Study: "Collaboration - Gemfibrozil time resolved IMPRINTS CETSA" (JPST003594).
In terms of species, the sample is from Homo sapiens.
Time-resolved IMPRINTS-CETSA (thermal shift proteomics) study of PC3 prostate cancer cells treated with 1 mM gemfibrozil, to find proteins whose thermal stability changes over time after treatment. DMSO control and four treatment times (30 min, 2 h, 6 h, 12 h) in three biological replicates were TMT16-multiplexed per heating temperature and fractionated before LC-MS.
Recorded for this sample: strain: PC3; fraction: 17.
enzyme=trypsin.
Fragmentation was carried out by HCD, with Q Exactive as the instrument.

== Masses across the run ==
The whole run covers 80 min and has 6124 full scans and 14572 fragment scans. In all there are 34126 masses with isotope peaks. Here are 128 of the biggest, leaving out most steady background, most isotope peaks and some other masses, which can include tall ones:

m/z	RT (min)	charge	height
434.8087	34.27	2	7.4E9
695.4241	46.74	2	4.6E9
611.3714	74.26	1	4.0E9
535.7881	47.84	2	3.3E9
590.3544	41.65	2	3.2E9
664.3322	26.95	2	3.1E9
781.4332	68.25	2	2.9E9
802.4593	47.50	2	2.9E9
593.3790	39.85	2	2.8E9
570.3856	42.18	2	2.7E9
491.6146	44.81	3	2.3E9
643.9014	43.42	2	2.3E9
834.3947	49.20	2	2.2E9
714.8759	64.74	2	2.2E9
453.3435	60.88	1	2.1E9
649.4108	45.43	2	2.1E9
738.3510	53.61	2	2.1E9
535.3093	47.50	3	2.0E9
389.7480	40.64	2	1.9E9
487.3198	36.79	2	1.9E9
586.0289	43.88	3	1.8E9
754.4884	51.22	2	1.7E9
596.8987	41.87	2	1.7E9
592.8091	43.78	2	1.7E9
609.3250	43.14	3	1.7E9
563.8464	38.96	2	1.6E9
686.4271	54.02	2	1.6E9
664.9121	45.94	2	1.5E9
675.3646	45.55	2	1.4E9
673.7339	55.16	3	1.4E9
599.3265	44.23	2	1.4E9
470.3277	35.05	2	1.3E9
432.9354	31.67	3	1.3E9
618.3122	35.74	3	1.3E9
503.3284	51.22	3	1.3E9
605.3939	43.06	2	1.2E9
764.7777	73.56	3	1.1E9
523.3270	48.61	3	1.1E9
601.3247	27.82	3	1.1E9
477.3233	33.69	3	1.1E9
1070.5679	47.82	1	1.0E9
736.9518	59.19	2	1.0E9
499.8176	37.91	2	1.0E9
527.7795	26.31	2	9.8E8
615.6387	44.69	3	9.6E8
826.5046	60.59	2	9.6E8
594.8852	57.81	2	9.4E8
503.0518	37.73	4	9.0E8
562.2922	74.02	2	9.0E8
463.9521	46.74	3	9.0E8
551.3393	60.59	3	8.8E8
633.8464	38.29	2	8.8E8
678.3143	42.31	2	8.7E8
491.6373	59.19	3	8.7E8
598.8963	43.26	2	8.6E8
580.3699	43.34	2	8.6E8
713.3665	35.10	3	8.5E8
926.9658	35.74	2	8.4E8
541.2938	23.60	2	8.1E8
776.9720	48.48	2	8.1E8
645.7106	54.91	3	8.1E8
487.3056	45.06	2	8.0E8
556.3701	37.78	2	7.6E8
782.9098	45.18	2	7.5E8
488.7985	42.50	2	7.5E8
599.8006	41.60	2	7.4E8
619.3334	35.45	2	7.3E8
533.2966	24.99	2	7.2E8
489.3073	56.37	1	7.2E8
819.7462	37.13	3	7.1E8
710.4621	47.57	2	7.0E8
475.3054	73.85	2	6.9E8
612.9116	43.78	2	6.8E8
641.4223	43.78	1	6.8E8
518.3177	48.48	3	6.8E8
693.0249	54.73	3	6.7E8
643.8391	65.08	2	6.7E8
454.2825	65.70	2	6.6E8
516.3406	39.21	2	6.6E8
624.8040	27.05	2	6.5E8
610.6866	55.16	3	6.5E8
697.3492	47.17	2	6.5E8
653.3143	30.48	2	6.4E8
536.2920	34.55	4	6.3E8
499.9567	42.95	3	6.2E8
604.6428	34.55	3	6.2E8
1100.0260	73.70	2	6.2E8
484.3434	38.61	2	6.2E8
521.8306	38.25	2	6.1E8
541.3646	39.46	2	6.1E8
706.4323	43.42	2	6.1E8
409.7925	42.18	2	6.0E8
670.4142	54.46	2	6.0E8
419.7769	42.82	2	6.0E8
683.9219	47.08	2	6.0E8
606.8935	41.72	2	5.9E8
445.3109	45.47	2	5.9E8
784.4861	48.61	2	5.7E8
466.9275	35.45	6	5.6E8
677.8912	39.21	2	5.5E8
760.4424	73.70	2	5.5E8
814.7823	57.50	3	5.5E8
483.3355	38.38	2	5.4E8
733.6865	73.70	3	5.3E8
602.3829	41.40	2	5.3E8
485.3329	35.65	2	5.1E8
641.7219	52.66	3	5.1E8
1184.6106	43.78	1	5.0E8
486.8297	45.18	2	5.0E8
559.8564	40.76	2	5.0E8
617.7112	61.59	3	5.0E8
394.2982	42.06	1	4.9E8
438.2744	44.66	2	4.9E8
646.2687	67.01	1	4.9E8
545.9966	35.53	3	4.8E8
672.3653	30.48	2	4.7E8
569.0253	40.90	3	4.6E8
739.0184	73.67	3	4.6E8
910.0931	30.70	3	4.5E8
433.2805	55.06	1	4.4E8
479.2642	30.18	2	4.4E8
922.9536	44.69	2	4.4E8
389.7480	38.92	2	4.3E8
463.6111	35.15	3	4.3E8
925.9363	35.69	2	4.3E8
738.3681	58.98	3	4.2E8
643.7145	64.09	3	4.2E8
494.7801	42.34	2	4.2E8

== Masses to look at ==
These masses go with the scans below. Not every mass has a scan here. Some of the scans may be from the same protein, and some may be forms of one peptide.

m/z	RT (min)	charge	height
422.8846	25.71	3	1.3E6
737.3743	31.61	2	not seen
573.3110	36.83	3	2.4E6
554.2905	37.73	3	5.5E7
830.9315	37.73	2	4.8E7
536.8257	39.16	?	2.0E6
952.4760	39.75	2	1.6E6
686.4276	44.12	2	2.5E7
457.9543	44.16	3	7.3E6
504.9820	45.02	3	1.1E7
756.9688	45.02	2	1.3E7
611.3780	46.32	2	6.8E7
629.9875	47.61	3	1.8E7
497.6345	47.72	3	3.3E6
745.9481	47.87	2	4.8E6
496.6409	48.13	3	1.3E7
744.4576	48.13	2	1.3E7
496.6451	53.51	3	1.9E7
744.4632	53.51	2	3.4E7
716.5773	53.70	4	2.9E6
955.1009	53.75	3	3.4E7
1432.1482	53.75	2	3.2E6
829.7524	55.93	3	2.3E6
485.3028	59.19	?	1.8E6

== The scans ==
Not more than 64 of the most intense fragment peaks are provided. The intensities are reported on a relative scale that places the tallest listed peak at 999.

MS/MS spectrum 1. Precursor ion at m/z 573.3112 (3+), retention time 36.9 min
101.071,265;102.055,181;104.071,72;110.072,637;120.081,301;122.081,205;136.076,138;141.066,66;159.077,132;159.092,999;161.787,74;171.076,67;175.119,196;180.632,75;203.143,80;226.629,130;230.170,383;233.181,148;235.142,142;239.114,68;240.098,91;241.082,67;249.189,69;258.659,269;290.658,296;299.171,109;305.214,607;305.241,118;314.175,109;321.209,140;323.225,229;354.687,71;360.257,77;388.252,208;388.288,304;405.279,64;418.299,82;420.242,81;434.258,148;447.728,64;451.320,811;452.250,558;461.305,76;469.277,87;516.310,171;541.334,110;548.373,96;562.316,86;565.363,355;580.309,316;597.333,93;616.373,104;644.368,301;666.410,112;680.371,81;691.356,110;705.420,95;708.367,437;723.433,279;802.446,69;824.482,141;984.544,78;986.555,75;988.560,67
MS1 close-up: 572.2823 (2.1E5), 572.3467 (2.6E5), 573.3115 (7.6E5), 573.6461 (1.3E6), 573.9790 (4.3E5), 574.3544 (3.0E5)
Marked peaks: 451.320 (y1) | 565.363 (y2) | 666.410 (y3) | 723.433 (y4) | 824.482 (y5) | 452.250 (b1) | 580.309 (b2) | 708.367 (b3) | 705.420 (y4-H2O) | 516.310 (b2-CH4SO) | 644.368 (b3-CH4SO) | 680.371 (a3) | 101.071 (imm Q) | 159.092 (imm W) | 305.214 (intact tag)
Top candidate: (+304.21)-M(+15.99)QQWTGTNK(+304.21)
ID confidence: 99%

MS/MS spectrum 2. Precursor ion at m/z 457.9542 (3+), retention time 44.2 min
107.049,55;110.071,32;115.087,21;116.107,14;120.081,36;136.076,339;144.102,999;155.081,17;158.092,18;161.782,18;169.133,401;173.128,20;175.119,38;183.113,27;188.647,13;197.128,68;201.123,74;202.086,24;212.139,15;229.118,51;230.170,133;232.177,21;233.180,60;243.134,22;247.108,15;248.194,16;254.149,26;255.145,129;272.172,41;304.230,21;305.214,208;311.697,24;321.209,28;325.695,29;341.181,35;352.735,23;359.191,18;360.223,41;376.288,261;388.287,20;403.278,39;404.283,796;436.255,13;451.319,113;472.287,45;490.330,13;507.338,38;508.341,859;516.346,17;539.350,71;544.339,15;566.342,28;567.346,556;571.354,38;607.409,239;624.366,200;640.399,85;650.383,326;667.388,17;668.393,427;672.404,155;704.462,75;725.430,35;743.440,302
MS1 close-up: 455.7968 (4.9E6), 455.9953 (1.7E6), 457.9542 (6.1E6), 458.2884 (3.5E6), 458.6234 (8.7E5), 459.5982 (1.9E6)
Marked peaks: 451.319 (y1) | 508.341 (y2) | 607.409 (y3) | 704.462 (y4) | 352.735 (y4^2) | 404.283 (b1) | 567.346 (b2) | 668.393 (b3) | 490.330 (y2-H2O) | 650.383 (b3-H2O) | 376.288 (a1) | 539.350 (a2) | 640.399 (a3) | 169.133 (internal PV-CO) | 197.128 (internal PV) | 254.149 (internal PVG) | 136.076 (imm Y) | 305.214 (intact tag)
Top candidate: (+304.21)-VYTPVGK(+304.21)
ID confidence: 99%

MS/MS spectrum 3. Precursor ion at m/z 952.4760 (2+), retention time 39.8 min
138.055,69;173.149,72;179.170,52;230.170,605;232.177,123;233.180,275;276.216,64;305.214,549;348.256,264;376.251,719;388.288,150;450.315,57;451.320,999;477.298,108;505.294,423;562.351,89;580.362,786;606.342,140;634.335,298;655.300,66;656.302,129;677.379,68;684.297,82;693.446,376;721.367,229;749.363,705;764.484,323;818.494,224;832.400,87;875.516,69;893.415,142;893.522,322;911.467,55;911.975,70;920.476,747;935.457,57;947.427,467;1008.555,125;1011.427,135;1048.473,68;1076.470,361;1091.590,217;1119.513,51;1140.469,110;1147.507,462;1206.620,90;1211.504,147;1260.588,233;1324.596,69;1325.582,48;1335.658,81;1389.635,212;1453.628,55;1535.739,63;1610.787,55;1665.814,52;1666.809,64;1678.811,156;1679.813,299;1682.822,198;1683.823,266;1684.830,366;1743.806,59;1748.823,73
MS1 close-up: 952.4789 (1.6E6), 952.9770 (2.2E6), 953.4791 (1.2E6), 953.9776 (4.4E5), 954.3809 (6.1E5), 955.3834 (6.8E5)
Marked peaks: 451.320 (y1) | 580.362 (y2) | 693.446 (y3) | 764.484 (y4) | 893.522 (y5) | 1008.555 (y6) | 376.251 (b1) | 505.294 (b2) | 634.335 (b3) | 749.363 (b4) | 1011.427 (b6) | 1140.469 (b7) | 1211.504 (b8) | 1324.596 (b9) | 1453.628 (b10) | 562.351 (y2-H2O) | 875.516 (y5-H2O) | 1091.590 (y7-CH4SO) | 1206.620 (y8-CH4SO) | 1335.658 (y9-CH4SO) | 832.400 (b5-CH4SO) | 947.427 (b6-CH4SO) | 1076.470 (b7-CH4SO) | 1147.507 (b8-CH4SO) | 1260.588 (b9-CH4SO) | 1389.635 (b10-CH4SO) | 348.256 (a1) | 477.298 (a2) | 606.342 (a3) | 721.367 (a4) | 920.476 (p-CH4SO^2) | 305.214 (intact tag)
Top candidate: (+304.21)-AEEDM(+15.99)DEAIEK(+304.21)
ID confidence: 99%

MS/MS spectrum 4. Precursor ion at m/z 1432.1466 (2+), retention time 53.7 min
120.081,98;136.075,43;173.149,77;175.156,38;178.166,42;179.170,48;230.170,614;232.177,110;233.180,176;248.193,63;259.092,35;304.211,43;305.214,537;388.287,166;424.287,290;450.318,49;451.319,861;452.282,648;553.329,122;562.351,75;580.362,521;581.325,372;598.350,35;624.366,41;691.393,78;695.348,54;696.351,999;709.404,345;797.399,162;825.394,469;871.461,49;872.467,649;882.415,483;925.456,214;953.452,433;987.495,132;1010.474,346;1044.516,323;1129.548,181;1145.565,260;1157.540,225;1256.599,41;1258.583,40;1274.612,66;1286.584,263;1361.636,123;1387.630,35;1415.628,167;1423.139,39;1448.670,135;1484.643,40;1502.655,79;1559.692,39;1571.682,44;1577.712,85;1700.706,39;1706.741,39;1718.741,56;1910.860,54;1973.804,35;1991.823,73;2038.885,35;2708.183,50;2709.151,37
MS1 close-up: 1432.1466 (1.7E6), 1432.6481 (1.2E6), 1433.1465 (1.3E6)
Marked peaks: 451.319 (y1) | 580.362 (y2) | 709.404 (y3) | 872.467 (y4) | 987.495 (y5) | 1044.516 (y6) | 1145.565 (y7) | 1274.612 (y8) | 1361.636 (y9) | 1448.670 (y10) | 1577.712 (y11) | 1706.741 (y12) | 1910.860 (y14) | 2038.885 (y16) | 452.282 (b1) | 581.325 (b2) | 696.351 (b3) | 825.394 (b4) | 882.415 (b5) | 953.452 (b6) | 1010.474 (b7) | 1157.540 (b8) | 1286.584 (b9) | 1415.628 (b10) | 1502.655 (b11) | 1718.741 (b13) | 1991.823 (b16) | 562.351 (y2-H2O) | 691.393 (y3-H2O) | 1256.599 (y8-H2O) | 1559.692 (y11-H2O) | 1484.643 (b11-H2O) | 1571.682 (b12-H2O) | 1973.804 (b16-H2O) | 424.287 (a1) | 553.329 (a2) | 797.399 (a4) | 925.456 (a6) | 1129.548 (a8) | 1258.583 (a9) | 1387.630 (a10) | 1423.139 (p-H2O^2) | 259.092 (internal EE) | 120.081 (imm F) | 136.075 (imm Y) | 305.214 (intact tag)
Top candidate: (+304.21)-FEDEGAGFEESSETGDYEEK(+304.21)
ID confidence: 99%

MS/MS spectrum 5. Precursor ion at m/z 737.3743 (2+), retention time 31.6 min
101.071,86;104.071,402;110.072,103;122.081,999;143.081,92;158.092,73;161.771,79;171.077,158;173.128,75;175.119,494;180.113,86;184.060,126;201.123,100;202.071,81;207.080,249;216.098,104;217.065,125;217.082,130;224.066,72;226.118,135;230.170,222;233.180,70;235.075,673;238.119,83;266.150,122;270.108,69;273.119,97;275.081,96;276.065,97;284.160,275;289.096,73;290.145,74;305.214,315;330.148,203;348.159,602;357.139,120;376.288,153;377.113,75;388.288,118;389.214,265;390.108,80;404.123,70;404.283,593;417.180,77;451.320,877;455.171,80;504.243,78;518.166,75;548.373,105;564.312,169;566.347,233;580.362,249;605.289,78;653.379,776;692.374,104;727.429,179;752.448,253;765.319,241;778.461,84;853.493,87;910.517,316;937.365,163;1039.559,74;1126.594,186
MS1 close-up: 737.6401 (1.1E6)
Marked peaks: 451.320 (y1) | 566.347 (y2) | 653.379 (y3) | 752.448 (y4) | 853.493 (y5) | 910.517 (y6) | 1039.559 (y7) | 1126.594 (y8) | 235.075 (b2) | 348.159 (b3) | 171.077 (b2-CH4SO) | 217.065 (b2-H2O) | 284.160 (b3-CH4SO) | 330.148 (b3-H2O) | 417.180 (b4-H2O) | 207.080 (a2) | 305.214 (intact tag)
Top candidate: M(+15.99)SISEGTVSDK(+304.21)
ID confidence: 99%

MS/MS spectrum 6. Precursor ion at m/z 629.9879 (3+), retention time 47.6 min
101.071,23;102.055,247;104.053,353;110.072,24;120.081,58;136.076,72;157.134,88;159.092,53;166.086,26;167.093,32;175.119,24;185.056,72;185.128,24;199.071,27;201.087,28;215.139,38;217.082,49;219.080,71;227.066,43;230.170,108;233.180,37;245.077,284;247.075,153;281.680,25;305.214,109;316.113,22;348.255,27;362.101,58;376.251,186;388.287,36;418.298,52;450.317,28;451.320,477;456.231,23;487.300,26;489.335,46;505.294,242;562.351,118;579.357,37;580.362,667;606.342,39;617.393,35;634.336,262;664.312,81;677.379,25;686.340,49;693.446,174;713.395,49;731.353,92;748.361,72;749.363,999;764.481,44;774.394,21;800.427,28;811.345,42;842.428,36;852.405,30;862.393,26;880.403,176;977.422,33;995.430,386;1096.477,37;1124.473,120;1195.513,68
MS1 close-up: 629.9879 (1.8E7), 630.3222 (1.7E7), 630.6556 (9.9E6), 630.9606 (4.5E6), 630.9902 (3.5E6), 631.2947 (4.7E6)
Compared with scan 3, this peptide measures about 16.00 Da lighter. The peaks in common include that scan's b1, b2, b3, b4, y1, y2, y3 and y4. Shifted by that mass: that scan's b6 to 995.430, b7 to 1124.473, b8 to 1195.513.
Marked peaks: 451.320 (y1) | 580.362 (y2) | 693.446 (y3) | 764.481 (y4) | 376.251 (b1) | 505.294 (b2) | 634.336 (b3) | 749.363 (b4) | 880.403 (b5) | 995.430 (b6) | 1124.473 (b7) | 1195.513 (b8) | 562.351 (y2-H2O) | 281.680 (y2-H2O^2) | 731.353 (b4-H2O) | 862.393 (b5-H2O) | 977.422 (b6-H2O) | 348.255 (a1) | 606.342 (a3) | 852.405 (a5) | 1096.477 (a7) | 157.134 (internal AI-CO) | 185.128 (internal AI) | 201.087 (internal EA) | 217.082 (internal ED-CO) | 219.080 (internal DM-CO) | 227.066 (internal ED-H2O) | 245.077 (internal ED) | 247.075 (internal DM) | 316.113 (internal DEA) | 362.101 (internal DMD) | 102.055 (imm E) | 104.053 (imm M) | 305.214 (intact tag)
Top candidate: (+304.21)-AEEDMDEAIEK(+304.21)
ID confidence: 99%

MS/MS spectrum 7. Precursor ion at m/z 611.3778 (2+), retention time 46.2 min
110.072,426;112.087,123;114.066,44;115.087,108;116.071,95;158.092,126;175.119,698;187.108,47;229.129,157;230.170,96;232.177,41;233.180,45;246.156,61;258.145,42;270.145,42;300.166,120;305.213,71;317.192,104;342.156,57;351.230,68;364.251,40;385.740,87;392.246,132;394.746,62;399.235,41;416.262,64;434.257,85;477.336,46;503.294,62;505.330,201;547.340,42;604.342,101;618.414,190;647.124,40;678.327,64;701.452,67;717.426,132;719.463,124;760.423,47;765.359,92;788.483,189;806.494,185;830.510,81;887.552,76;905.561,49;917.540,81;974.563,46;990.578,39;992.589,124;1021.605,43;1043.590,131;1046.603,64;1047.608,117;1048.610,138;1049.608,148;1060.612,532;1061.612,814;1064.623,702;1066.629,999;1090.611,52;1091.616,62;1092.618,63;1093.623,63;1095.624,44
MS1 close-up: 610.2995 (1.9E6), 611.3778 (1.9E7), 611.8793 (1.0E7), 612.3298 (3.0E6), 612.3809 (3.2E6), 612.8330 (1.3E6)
Marked peaks: 175.119 (y1) | 246.156 (y2) | 317.192 (y3) | 416.262 (y4) | 503.294 (y5) | 604.342 (y6) | 717.426 (y7) | 830.510 (y8) | 392.246 (b1) | 505.330 (b2) | 618.414 (b3) | 719.463 (b4) | 806.494 (b5) | 905.561 (b6) | 158.092 (y1-NH3) | 229.129 (y2-NH3) | 300.166 (y3-NH3) | 399.235 (y4-NH3) | 701.452 (b4-H2O) | 788.483 (b5-H2O) | 887.552 (b6-H2O) | 364.251 (a1) | 477.336 (a2) | 258.145 (internal SVA) | 112.087 (imm R-NH3) | 305.213 (intact tag)
Top candidate: (+304.21)-SLLTSVAAR
ID confidence: 99%

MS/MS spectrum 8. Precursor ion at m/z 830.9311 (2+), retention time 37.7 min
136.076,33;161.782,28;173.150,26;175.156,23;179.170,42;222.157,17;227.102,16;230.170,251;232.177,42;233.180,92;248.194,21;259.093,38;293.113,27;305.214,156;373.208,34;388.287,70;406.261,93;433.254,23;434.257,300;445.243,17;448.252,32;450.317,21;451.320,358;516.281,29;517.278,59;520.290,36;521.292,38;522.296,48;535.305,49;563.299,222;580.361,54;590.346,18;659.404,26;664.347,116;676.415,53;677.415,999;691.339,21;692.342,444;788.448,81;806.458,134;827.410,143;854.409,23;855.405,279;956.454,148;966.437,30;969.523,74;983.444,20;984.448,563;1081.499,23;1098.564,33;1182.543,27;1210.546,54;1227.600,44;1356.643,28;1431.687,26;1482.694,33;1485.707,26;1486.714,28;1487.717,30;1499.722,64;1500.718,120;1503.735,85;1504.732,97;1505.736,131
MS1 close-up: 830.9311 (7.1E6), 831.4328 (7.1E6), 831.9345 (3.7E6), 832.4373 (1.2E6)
Marked peaks: 451.320 (y1) | 580.361 (y2) | 677.415 (y3) | 806.458 (y4) | 969.523 (y5) | 1098.564 (y6) | 1227.600 (y7) | 434.257 (b1) | 563.299 (b2) | 692.342 (b3) | 855.405 (b4) | 984.448 (b5) | 1081.499 (b6) | 1210.546 (b7) | 659.404 (y3-H2O) | 788.448 (y4-H2O) | 966.437 (b5-H2O) | 406.261 (a1) | 535.305 (a2) | 664.347 (a3) | 827.410 (a4) | 956.454 (a5) | 1182.543 (a7) | 227.102 (internal EP) | 259.093 (internal EE) | 293.113 (internal EY) | 136.076 (imm Y) | 305.214 (intact tag)
Top candidate: (+304.21)-EEEYEPEK(+304.21)
ID confidence: 99%

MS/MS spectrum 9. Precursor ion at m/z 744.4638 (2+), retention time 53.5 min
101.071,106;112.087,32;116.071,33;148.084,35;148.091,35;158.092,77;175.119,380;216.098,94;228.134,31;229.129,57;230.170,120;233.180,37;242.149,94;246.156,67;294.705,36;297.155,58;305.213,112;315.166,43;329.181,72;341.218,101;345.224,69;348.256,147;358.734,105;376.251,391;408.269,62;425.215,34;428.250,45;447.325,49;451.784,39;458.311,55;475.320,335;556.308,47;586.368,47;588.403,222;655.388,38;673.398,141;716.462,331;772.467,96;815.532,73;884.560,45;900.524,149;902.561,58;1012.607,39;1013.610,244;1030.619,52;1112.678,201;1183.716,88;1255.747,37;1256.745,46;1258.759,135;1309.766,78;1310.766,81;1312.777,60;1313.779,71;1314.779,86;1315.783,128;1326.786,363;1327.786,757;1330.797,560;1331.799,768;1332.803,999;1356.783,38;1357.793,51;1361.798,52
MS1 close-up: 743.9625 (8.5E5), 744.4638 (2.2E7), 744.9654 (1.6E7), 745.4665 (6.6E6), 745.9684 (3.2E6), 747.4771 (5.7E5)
Marked peaks: 175.119 (y1) | 246.156 (y2) | 345.224 (y3) | 458.311 (y4) | 586.368 (y5) | 673.398 (y6) | 772.467 (y7) | 900.524 (y8) | 1013.610 (y9) | 1112.678 (y10) | 376.251 (b1) | 475.320 (b2) | 588.403 (b3) | 716.462 (b4) | 815.532 (b5) | 902.561 (b6) | 1030.619 (b7) | 158.092 (y1-NH3) | 229.129 (y2-NH3) | 655.388 (y6-H2O) | 1012.607 (b7-H2O) | 348.256 (a1) | 447.325 (a2) | 297.155 (internal QVS-H2O) | 315.166 (internal QVS) | 329.181 (internal SQI) | 341.218 (internal VIQ) | 428.250 (internal IQVS) | 101.071 (imm Q) | 112.087 (imm R-NH3) | 305.213 (intact tag)
Top candidate: (+304.21)-AVIQVSQIVAR
ID confidence: 99%

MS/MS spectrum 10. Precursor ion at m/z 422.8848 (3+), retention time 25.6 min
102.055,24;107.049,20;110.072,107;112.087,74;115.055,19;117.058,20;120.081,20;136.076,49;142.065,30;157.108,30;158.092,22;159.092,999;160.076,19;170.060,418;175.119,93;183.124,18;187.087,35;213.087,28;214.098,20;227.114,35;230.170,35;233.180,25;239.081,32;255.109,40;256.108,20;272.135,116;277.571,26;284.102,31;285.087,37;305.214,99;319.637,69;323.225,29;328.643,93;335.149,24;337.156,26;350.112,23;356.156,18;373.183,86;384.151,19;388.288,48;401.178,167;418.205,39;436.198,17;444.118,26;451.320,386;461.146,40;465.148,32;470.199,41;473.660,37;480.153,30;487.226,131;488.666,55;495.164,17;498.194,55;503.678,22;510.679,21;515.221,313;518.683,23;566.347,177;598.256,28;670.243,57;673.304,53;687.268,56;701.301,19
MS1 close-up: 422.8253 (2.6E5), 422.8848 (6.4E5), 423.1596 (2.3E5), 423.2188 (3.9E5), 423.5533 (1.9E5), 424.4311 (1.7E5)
Marked peaks: 451.320 (y1) | 566.347 (y2) | 272.135 (b2) | 401.178 (b3) | 515.221 (b4) | 701.301 (b5) | 255.109 (b2-NH3) | 384.151 (b3-NH3) | 498.194 (b4-NH3) | 373.183 (a3) | 487.226 (a4) | 673.304 (a5) | 102.055 (imm E) | 112.087 (imm R-NH3) | 159.092 (imm W) | 305.214 (intact tag)
Top candidate: RDENWDK(+304.21)
ID confidence: 98%

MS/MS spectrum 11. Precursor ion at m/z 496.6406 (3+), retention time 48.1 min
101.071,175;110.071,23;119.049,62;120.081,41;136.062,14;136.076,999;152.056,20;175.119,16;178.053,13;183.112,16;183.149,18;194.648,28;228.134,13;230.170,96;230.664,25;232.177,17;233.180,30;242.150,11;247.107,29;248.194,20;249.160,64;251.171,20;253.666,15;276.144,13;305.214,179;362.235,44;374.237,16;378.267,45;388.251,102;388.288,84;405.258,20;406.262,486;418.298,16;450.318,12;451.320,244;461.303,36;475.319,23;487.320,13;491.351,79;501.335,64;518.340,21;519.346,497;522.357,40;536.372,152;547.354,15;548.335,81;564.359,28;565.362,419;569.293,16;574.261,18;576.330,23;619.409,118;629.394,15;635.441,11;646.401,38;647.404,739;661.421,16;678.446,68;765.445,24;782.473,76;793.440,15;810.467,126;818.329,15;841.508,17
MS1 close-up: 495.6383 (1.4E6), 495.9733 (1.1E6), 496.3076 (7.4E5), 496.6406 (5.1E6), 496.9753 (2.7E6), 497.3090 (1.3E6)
Marked peaks: 451.320 (y1) | 565.362 (y2) | 678.446 (y3) | 841.508 (y4) | 406.262 (b1) | 519.346 (b2) | 647.404 (b3) | 810.467 (b4) | 547.354 (y2-H2O) | 548.335 (y2-NH3) | 661.421 (y3-NH3) | 501.335 (b2-H2O) | 629.394 (b3-H2O) | 793.440 (b4-NH3) | 378.267 (a1) | 491.351 (a2) | 619.409 (a3) | 782.473 (a4) | 228.134 (internal LN) | 242.150 (internal LQ) | 101.071 (imm Q) | 136.076 (imm Y) | 305.214 (intact tag)
Top candidate: (+304.21)-TLQYLNK(+304.21)
ID confidence: 99%

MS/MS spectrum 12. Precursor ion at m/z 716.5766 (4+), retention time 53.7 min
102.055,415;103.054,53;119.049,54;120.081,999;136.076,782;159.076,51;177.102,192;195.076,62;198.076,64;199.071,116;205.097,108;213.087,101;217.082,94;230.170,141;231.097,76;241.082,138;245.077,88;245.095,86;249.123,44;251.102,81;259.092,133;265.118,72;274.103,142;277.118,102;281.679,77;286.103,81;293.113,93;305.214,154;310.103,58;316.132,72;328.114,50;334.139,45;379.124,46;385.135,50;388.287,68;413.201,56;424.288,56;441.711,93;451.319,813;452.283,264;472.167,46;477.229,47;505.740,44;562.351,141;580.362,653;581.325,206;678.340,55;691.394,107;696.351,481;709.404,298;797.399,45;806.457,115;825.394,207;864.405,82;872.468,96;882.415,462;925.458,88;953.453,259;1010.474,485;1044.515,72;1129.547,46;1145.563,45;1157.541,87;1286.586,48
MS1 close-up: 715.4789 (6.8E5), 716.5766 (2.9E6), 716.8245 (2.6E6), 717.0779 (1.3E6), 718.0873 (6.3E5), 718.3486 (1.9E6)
Same neutral mass as scan 4, at another charge and at about the same time. Recurring here: scan 4's b8, b9, y1, y2, y3, y4, y6 and y7.
Marked peaks: 451.319 (y1) | 580.362 (y2) | 709.404 (y3) | 872.468 (y4) | 1044.515 (y6) | 1145.563 (y7) | 452.283 (b1) | 581.325 (b2) | 696.351 (b3) | 825.394 (b4) | 882.415 (b5) | 953.453 (b6) | 1010.474 (b7) | 1157.541 (b8) | 1286.586 (b9) | 562.351 (y2-H2O) | 281.679 (y2-H2O^2) | 691.394 (y3-H2O) | 678.340 (b3-H2O) | 864.405 (b5-H2O) | 424.288 (a1) | 797.399 (a4) | 925.458 (a6) | 1129.547 (a8) | 159.076 (internal TG) | 177.102 (internal GF-CO) | 199.071 (internal ES-H2O) | 205.097 (internal GF) | 213.087 (internal ET-H2O) | 217.082 (internal ES) | 231.097 (internal ET) | 241.082 (internal EE-H2O) | 245.077 (internal ED) | 249.123 (internal FE-CO) | 259.092 (internal EE) | 265.118 (internal YE-CO) | 274.103 (internal TGD) | 277.118 (internal FE) | 293.113 (internal YE) | 334.139 (internal GFE) | 102.055 (imm E) | 120.081 (imm F) | 136.076 (imm Y) | 305.214 (intact tag)
Top candidate: (+304.21)-FEDEGAGFEESSETGDYEEK(+304.21)
ID confidence: 99%

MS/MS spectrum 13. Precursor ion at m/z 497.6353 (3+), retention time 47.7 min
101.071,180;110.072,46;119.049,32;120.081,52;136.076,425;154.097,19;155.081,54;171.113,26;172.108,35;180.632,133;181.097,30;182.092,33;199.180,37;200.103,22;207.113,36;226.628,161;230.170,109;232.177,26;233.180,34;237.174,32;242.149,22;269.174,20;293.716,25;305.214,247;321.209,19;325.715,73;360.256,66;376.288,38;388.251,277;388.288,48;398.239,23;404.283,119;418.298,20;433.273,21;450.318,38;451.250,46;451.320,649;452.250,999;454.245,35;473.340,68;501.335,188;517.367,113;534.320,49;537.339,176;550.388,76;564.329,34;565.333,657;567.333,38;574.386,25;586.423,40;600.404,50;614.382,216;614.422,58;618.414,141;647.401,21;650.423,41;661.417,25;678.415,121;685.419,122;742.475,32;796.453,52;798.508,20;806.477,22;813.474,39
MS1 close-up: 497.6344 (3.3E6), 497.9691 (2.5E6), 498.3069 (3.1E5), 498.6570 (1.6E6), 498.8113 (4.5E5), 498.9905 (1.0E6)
Marked peaks: 451.320 (y1) | 614.382 (y2) | 685.419 (y3) | 813.474 (y4) | 452.250 (b1) | 565.333 (b2) | 678.415 (b3) | 806.477 (b4) | 796.453 (y4-NH3) | 501.335 (b2-CH4SO) | 614.422 (b3-CH4SO) | 742.475 (b4-CH4SO) | 537.339 (a2) | 650.423 (a3) | 172.108 (internal QA-CO) | 200.103 (internal QA) | 242.149 (internal IQ) | 101.071 (imm Q) | 136.076 (imm Y) | 305.214 (intact tag)
Top candidate: (+304.21)-M(+15.99)LIQAYK(+304.21)
ID confidence: 99%

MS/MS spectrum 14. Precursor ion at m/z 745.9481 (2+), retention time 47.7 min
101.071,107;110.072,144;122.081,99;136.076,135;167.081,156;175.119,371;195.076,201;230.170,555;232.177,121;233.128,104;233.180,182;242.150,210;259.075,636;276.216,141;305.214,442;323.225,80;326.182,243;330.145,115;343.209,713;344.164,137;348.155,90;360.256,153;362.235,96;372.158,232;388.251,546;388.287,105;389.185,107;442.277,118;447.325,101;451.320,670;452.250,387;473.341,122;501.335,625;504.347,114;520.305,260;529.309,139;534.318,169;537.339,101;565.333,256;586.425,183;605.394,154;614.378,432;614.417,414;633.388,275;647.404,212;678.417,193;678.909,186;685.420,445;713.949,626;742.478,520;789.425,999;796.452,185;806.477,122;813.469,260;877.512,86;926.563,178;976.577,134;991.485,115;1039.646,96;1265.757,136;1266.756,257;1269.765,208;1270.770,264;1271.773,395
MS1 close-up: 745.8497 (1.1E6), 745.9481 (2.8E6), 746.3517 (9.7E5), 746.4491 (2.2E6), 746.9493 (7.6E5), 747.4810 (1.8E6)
The same neutral mass as scan 13, in a different charge state and at about the same time. The peaks in common include that scan's b1, b2, b3, b4, y1, y2 and y3.
Marked peaks: 451.320 (y1) | 614.378 (y2) | 685.420 (y3) | 926.563 (y5) | 1039.646 (y6) | 452.250 (b1) | 565.333 (b2) | 678.417 (b3) | 806.477 (b4) | 877.512 (b5) | 796.452 (y4-NH3) | 501.335 (b2-CH4SO) | 614.417 (b3-CH4SO) | 742.478 (b4-CH4SO) | 976.577 (b6-CH4SO) | 537.339 (a2) | 713.949 (p-CH4SO^2) | 101.071 (imm Q) | 136.076 (imm Y) | 305.214 (intact tag)
Top candidate: (+304.21)-M(+15.99)LIQAYK(+304.21)
ID confidence: 99%

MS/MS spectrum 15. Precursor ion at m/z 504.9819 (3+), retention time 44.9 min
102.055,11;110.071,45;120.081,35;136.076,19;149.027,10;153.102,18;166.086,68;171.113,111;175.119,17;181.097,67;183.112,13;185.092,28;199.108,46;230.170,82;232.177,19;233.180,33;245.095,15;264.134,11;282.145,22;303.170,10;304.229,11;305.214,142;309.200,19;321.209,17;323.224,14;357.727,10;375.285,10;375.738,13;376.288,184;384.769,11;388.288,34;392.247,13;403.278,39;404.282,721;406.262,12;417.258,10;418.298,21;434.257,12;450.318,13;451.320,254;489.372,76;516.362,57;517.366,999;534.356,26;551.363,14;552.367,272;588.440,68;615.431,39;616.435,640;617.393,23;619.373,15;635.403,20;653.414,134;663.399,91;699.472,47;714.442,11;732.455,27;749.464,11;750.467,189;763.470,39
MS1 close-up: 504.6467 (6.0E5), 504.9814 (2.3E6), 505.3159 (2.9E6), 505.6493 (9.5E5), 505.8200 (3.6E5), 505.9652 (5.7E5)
Marked peaks: 451.320 (y1) | 552.367 (y2) | 653.414 (y3) | 750.467 (y4) | 375.738 (y4^2) | 404.282 (b1) | 517.366 (b2) | 616.435 (b3) | 763.470 (b4) | 534.356 (y2-H2O) | 635.403 (y3-H2O) | 732.455 (y4-H2O) | 699.472 (b4-CH4SO) | 376.288 (a1) | 489.372 (a2) | 588.440 (a3) | 171.113 (internal PT-CO) | 181.097 (internal PT-H2O) | 199.108 (internal PT) | 245.095 (internal M(+15.99)P) | 305.214 (intact tag)
Top candidate: (+304.21)-VIVM(+15.99)PTTK(+304.21)
ID confidence: 99%

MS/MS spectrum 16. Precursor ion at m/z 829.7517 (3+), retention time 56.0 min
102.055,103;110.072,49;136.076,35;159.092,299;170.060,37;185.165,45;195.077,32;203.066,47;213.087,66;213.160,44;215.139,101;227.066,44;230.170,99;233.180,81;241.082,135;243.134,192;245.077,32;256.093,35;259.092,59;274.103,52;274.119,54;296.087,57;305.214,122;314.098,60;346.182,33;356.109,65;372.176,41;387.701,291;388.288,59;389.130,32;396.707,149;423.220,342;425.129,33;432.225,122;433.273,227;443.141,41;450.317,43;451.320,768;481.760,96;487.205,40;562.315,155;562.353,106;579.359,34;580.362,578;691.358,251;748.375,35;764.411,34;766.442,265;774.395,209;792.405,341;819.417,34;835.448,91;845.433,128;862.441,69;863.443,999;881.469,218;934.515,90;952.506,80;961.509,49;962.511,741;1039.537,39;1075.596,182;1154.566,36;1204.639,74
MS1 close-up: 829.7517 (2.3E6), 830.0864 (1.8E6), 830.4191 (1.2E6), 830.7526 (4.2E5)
Marked peaks: 451.320 (y1) | 580.362 (y2) | 766.442 (y3) | 881.469 (y4) | 952.506 (y5) | 1039.537 (y6) | 1154.566 (y7) | 433.273 (b1) | 562.315 (b2) | 691.358 (b3) | 792.405 (b4) | 863.443 (b5) | 962.511 (b6) | 1075.596 (b7) | 1204.639 (b8) | 562.353 (y2-H2O) | 774.395 (b4-H2O) | 845.433 (b5-H2O) | 764.411 (a4) | 835.448 (a5) | 934.515 (a6) | 185.165 (internal VL-CO) | 203.066 (internal DS) | 213.160 (internal VL) | 215.139 (internal LE-CO) | 227.066 (internal ED-H2O) | 241.082 (internal EE-H2O) | 243.134 (internal LE) | 245.077 (internal ED) | 256.093 (internal DSA-H2O) | 259.092 (internal EE) | 274.103 (internal DSA) | 372.176 (internal LEE) | 389.130 (internal DSAD) | 487.205 (internal LEED) | 102.055 (imm E) | 159.092 (imm W) | 305.214 (intact tag)
Top candidate: (+304.21)-QEETAVLEEDSADWEK(+304.21)
ID confidence: 99%

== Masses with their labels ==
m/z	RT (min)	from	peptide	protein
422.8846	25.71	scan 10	RDENWDK(+304.21)	SYAP1
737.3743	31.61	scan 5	M(+15.99)SISEGTVSDK(+304.21)	MAP1B
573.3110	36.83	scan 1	(+304.21)-M(+15.99)QQWTGTNK(+304.21)	MAP1B
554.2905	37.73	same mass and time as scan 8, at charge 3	(+304.21)-EEEYEPEK(+304.21)	MAP1B
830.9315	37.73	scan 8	(+304.21)-EEEYEPEK(+304.21)	MAP1B
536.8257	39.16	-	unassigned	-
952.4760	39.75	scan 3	(+304.21)-AEEDM(+15.99)DEAIEK(+304.21)	MAP1B
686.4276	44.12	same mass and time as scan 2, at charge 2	(+304.21)-VYTPVGK(+304.21)	NPEPPS (or a close relative)
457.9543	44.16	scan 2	(+304.21)-VYTPVGK(+304.21)	NPEPPS (or a close relative)
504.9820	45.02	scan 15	(+304.21)-VIVM(+15.99)PTTK(+304.21)	IARS2
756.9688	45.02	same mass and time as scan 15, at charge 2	(+304.21)-VIVM(+15.99)PTTK(+304.21)	IARS2
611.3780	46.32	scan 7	(+304.21)-SLLTSVAAR	IARS2
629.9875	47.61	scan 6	(+304.21)-AEEDMDEAIEK(+304.21)	MAP1B
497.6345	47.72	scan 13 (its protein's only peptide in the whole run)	(+304.21)-M(+15.99)LIQAYK(+304.21)	LANCL1 (rests on one peptide)
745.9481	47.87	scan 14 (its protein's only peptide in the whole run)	(+304.21)-M(+15.99)LIQAYK(+304.21)	LANCL1 (rests on one peptide)
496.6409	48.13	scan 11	(+304.21)-TLQYLNK(+304.21)	MAP1B
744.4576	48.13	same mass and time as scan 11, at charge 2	(+304.21)-TLQYLNK(+304.21)	MAP1B
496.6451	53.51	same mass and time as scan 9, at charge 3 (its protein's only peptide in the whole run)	(+304.21)-AVIQVSQIVAR	DCXR (rests on one peptide)
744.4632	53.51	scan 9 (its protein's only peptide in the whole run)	(+304.21)-AVIQVSQIVAR	DCXR (rests on one peptide)
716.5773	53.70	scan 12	(+304.21)-FEDEGAGFEESSETGDYEEK(+304.21)	MAP1B
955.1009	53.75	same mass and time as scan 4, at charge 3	(+304.21)-FEDEGAGFEESSETGDYEEK(+304.21)	MAP1B
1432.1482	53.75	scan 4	(+304.21)-FEDEGAGFEESSETGDYEEK(+304.21)	MAP1B
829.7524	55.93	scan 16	(+304.21)-QEETAVLEEDSADWEK(+304.21)	SYAP1
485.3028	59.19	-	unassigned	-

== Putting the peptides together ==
- Scans 1, 3, 4, 5, 6, 8, 11 and 12: 6 peptides of Microtubule-associated protein 1B (MAP1B, P46821). These scans cover residues 384-390, 438-446, 926-945, 1000-1010, 1031-1038 and 1519-1529 of its 2468 residues.
- Scans 7 and 15: 2 peptides of Isoleucine--tRNA ligase, mitochondrial (IARS2, Q9NSE4). These scans cover residues 635-643 and 977-984 of its 1012 residues.
- Scans 10 and 16: 2 peptides of Synapse-associated protein 1 (SYAP1, Q96A49). These scans cover residues 303-318 and 336-342 of its 352 residues.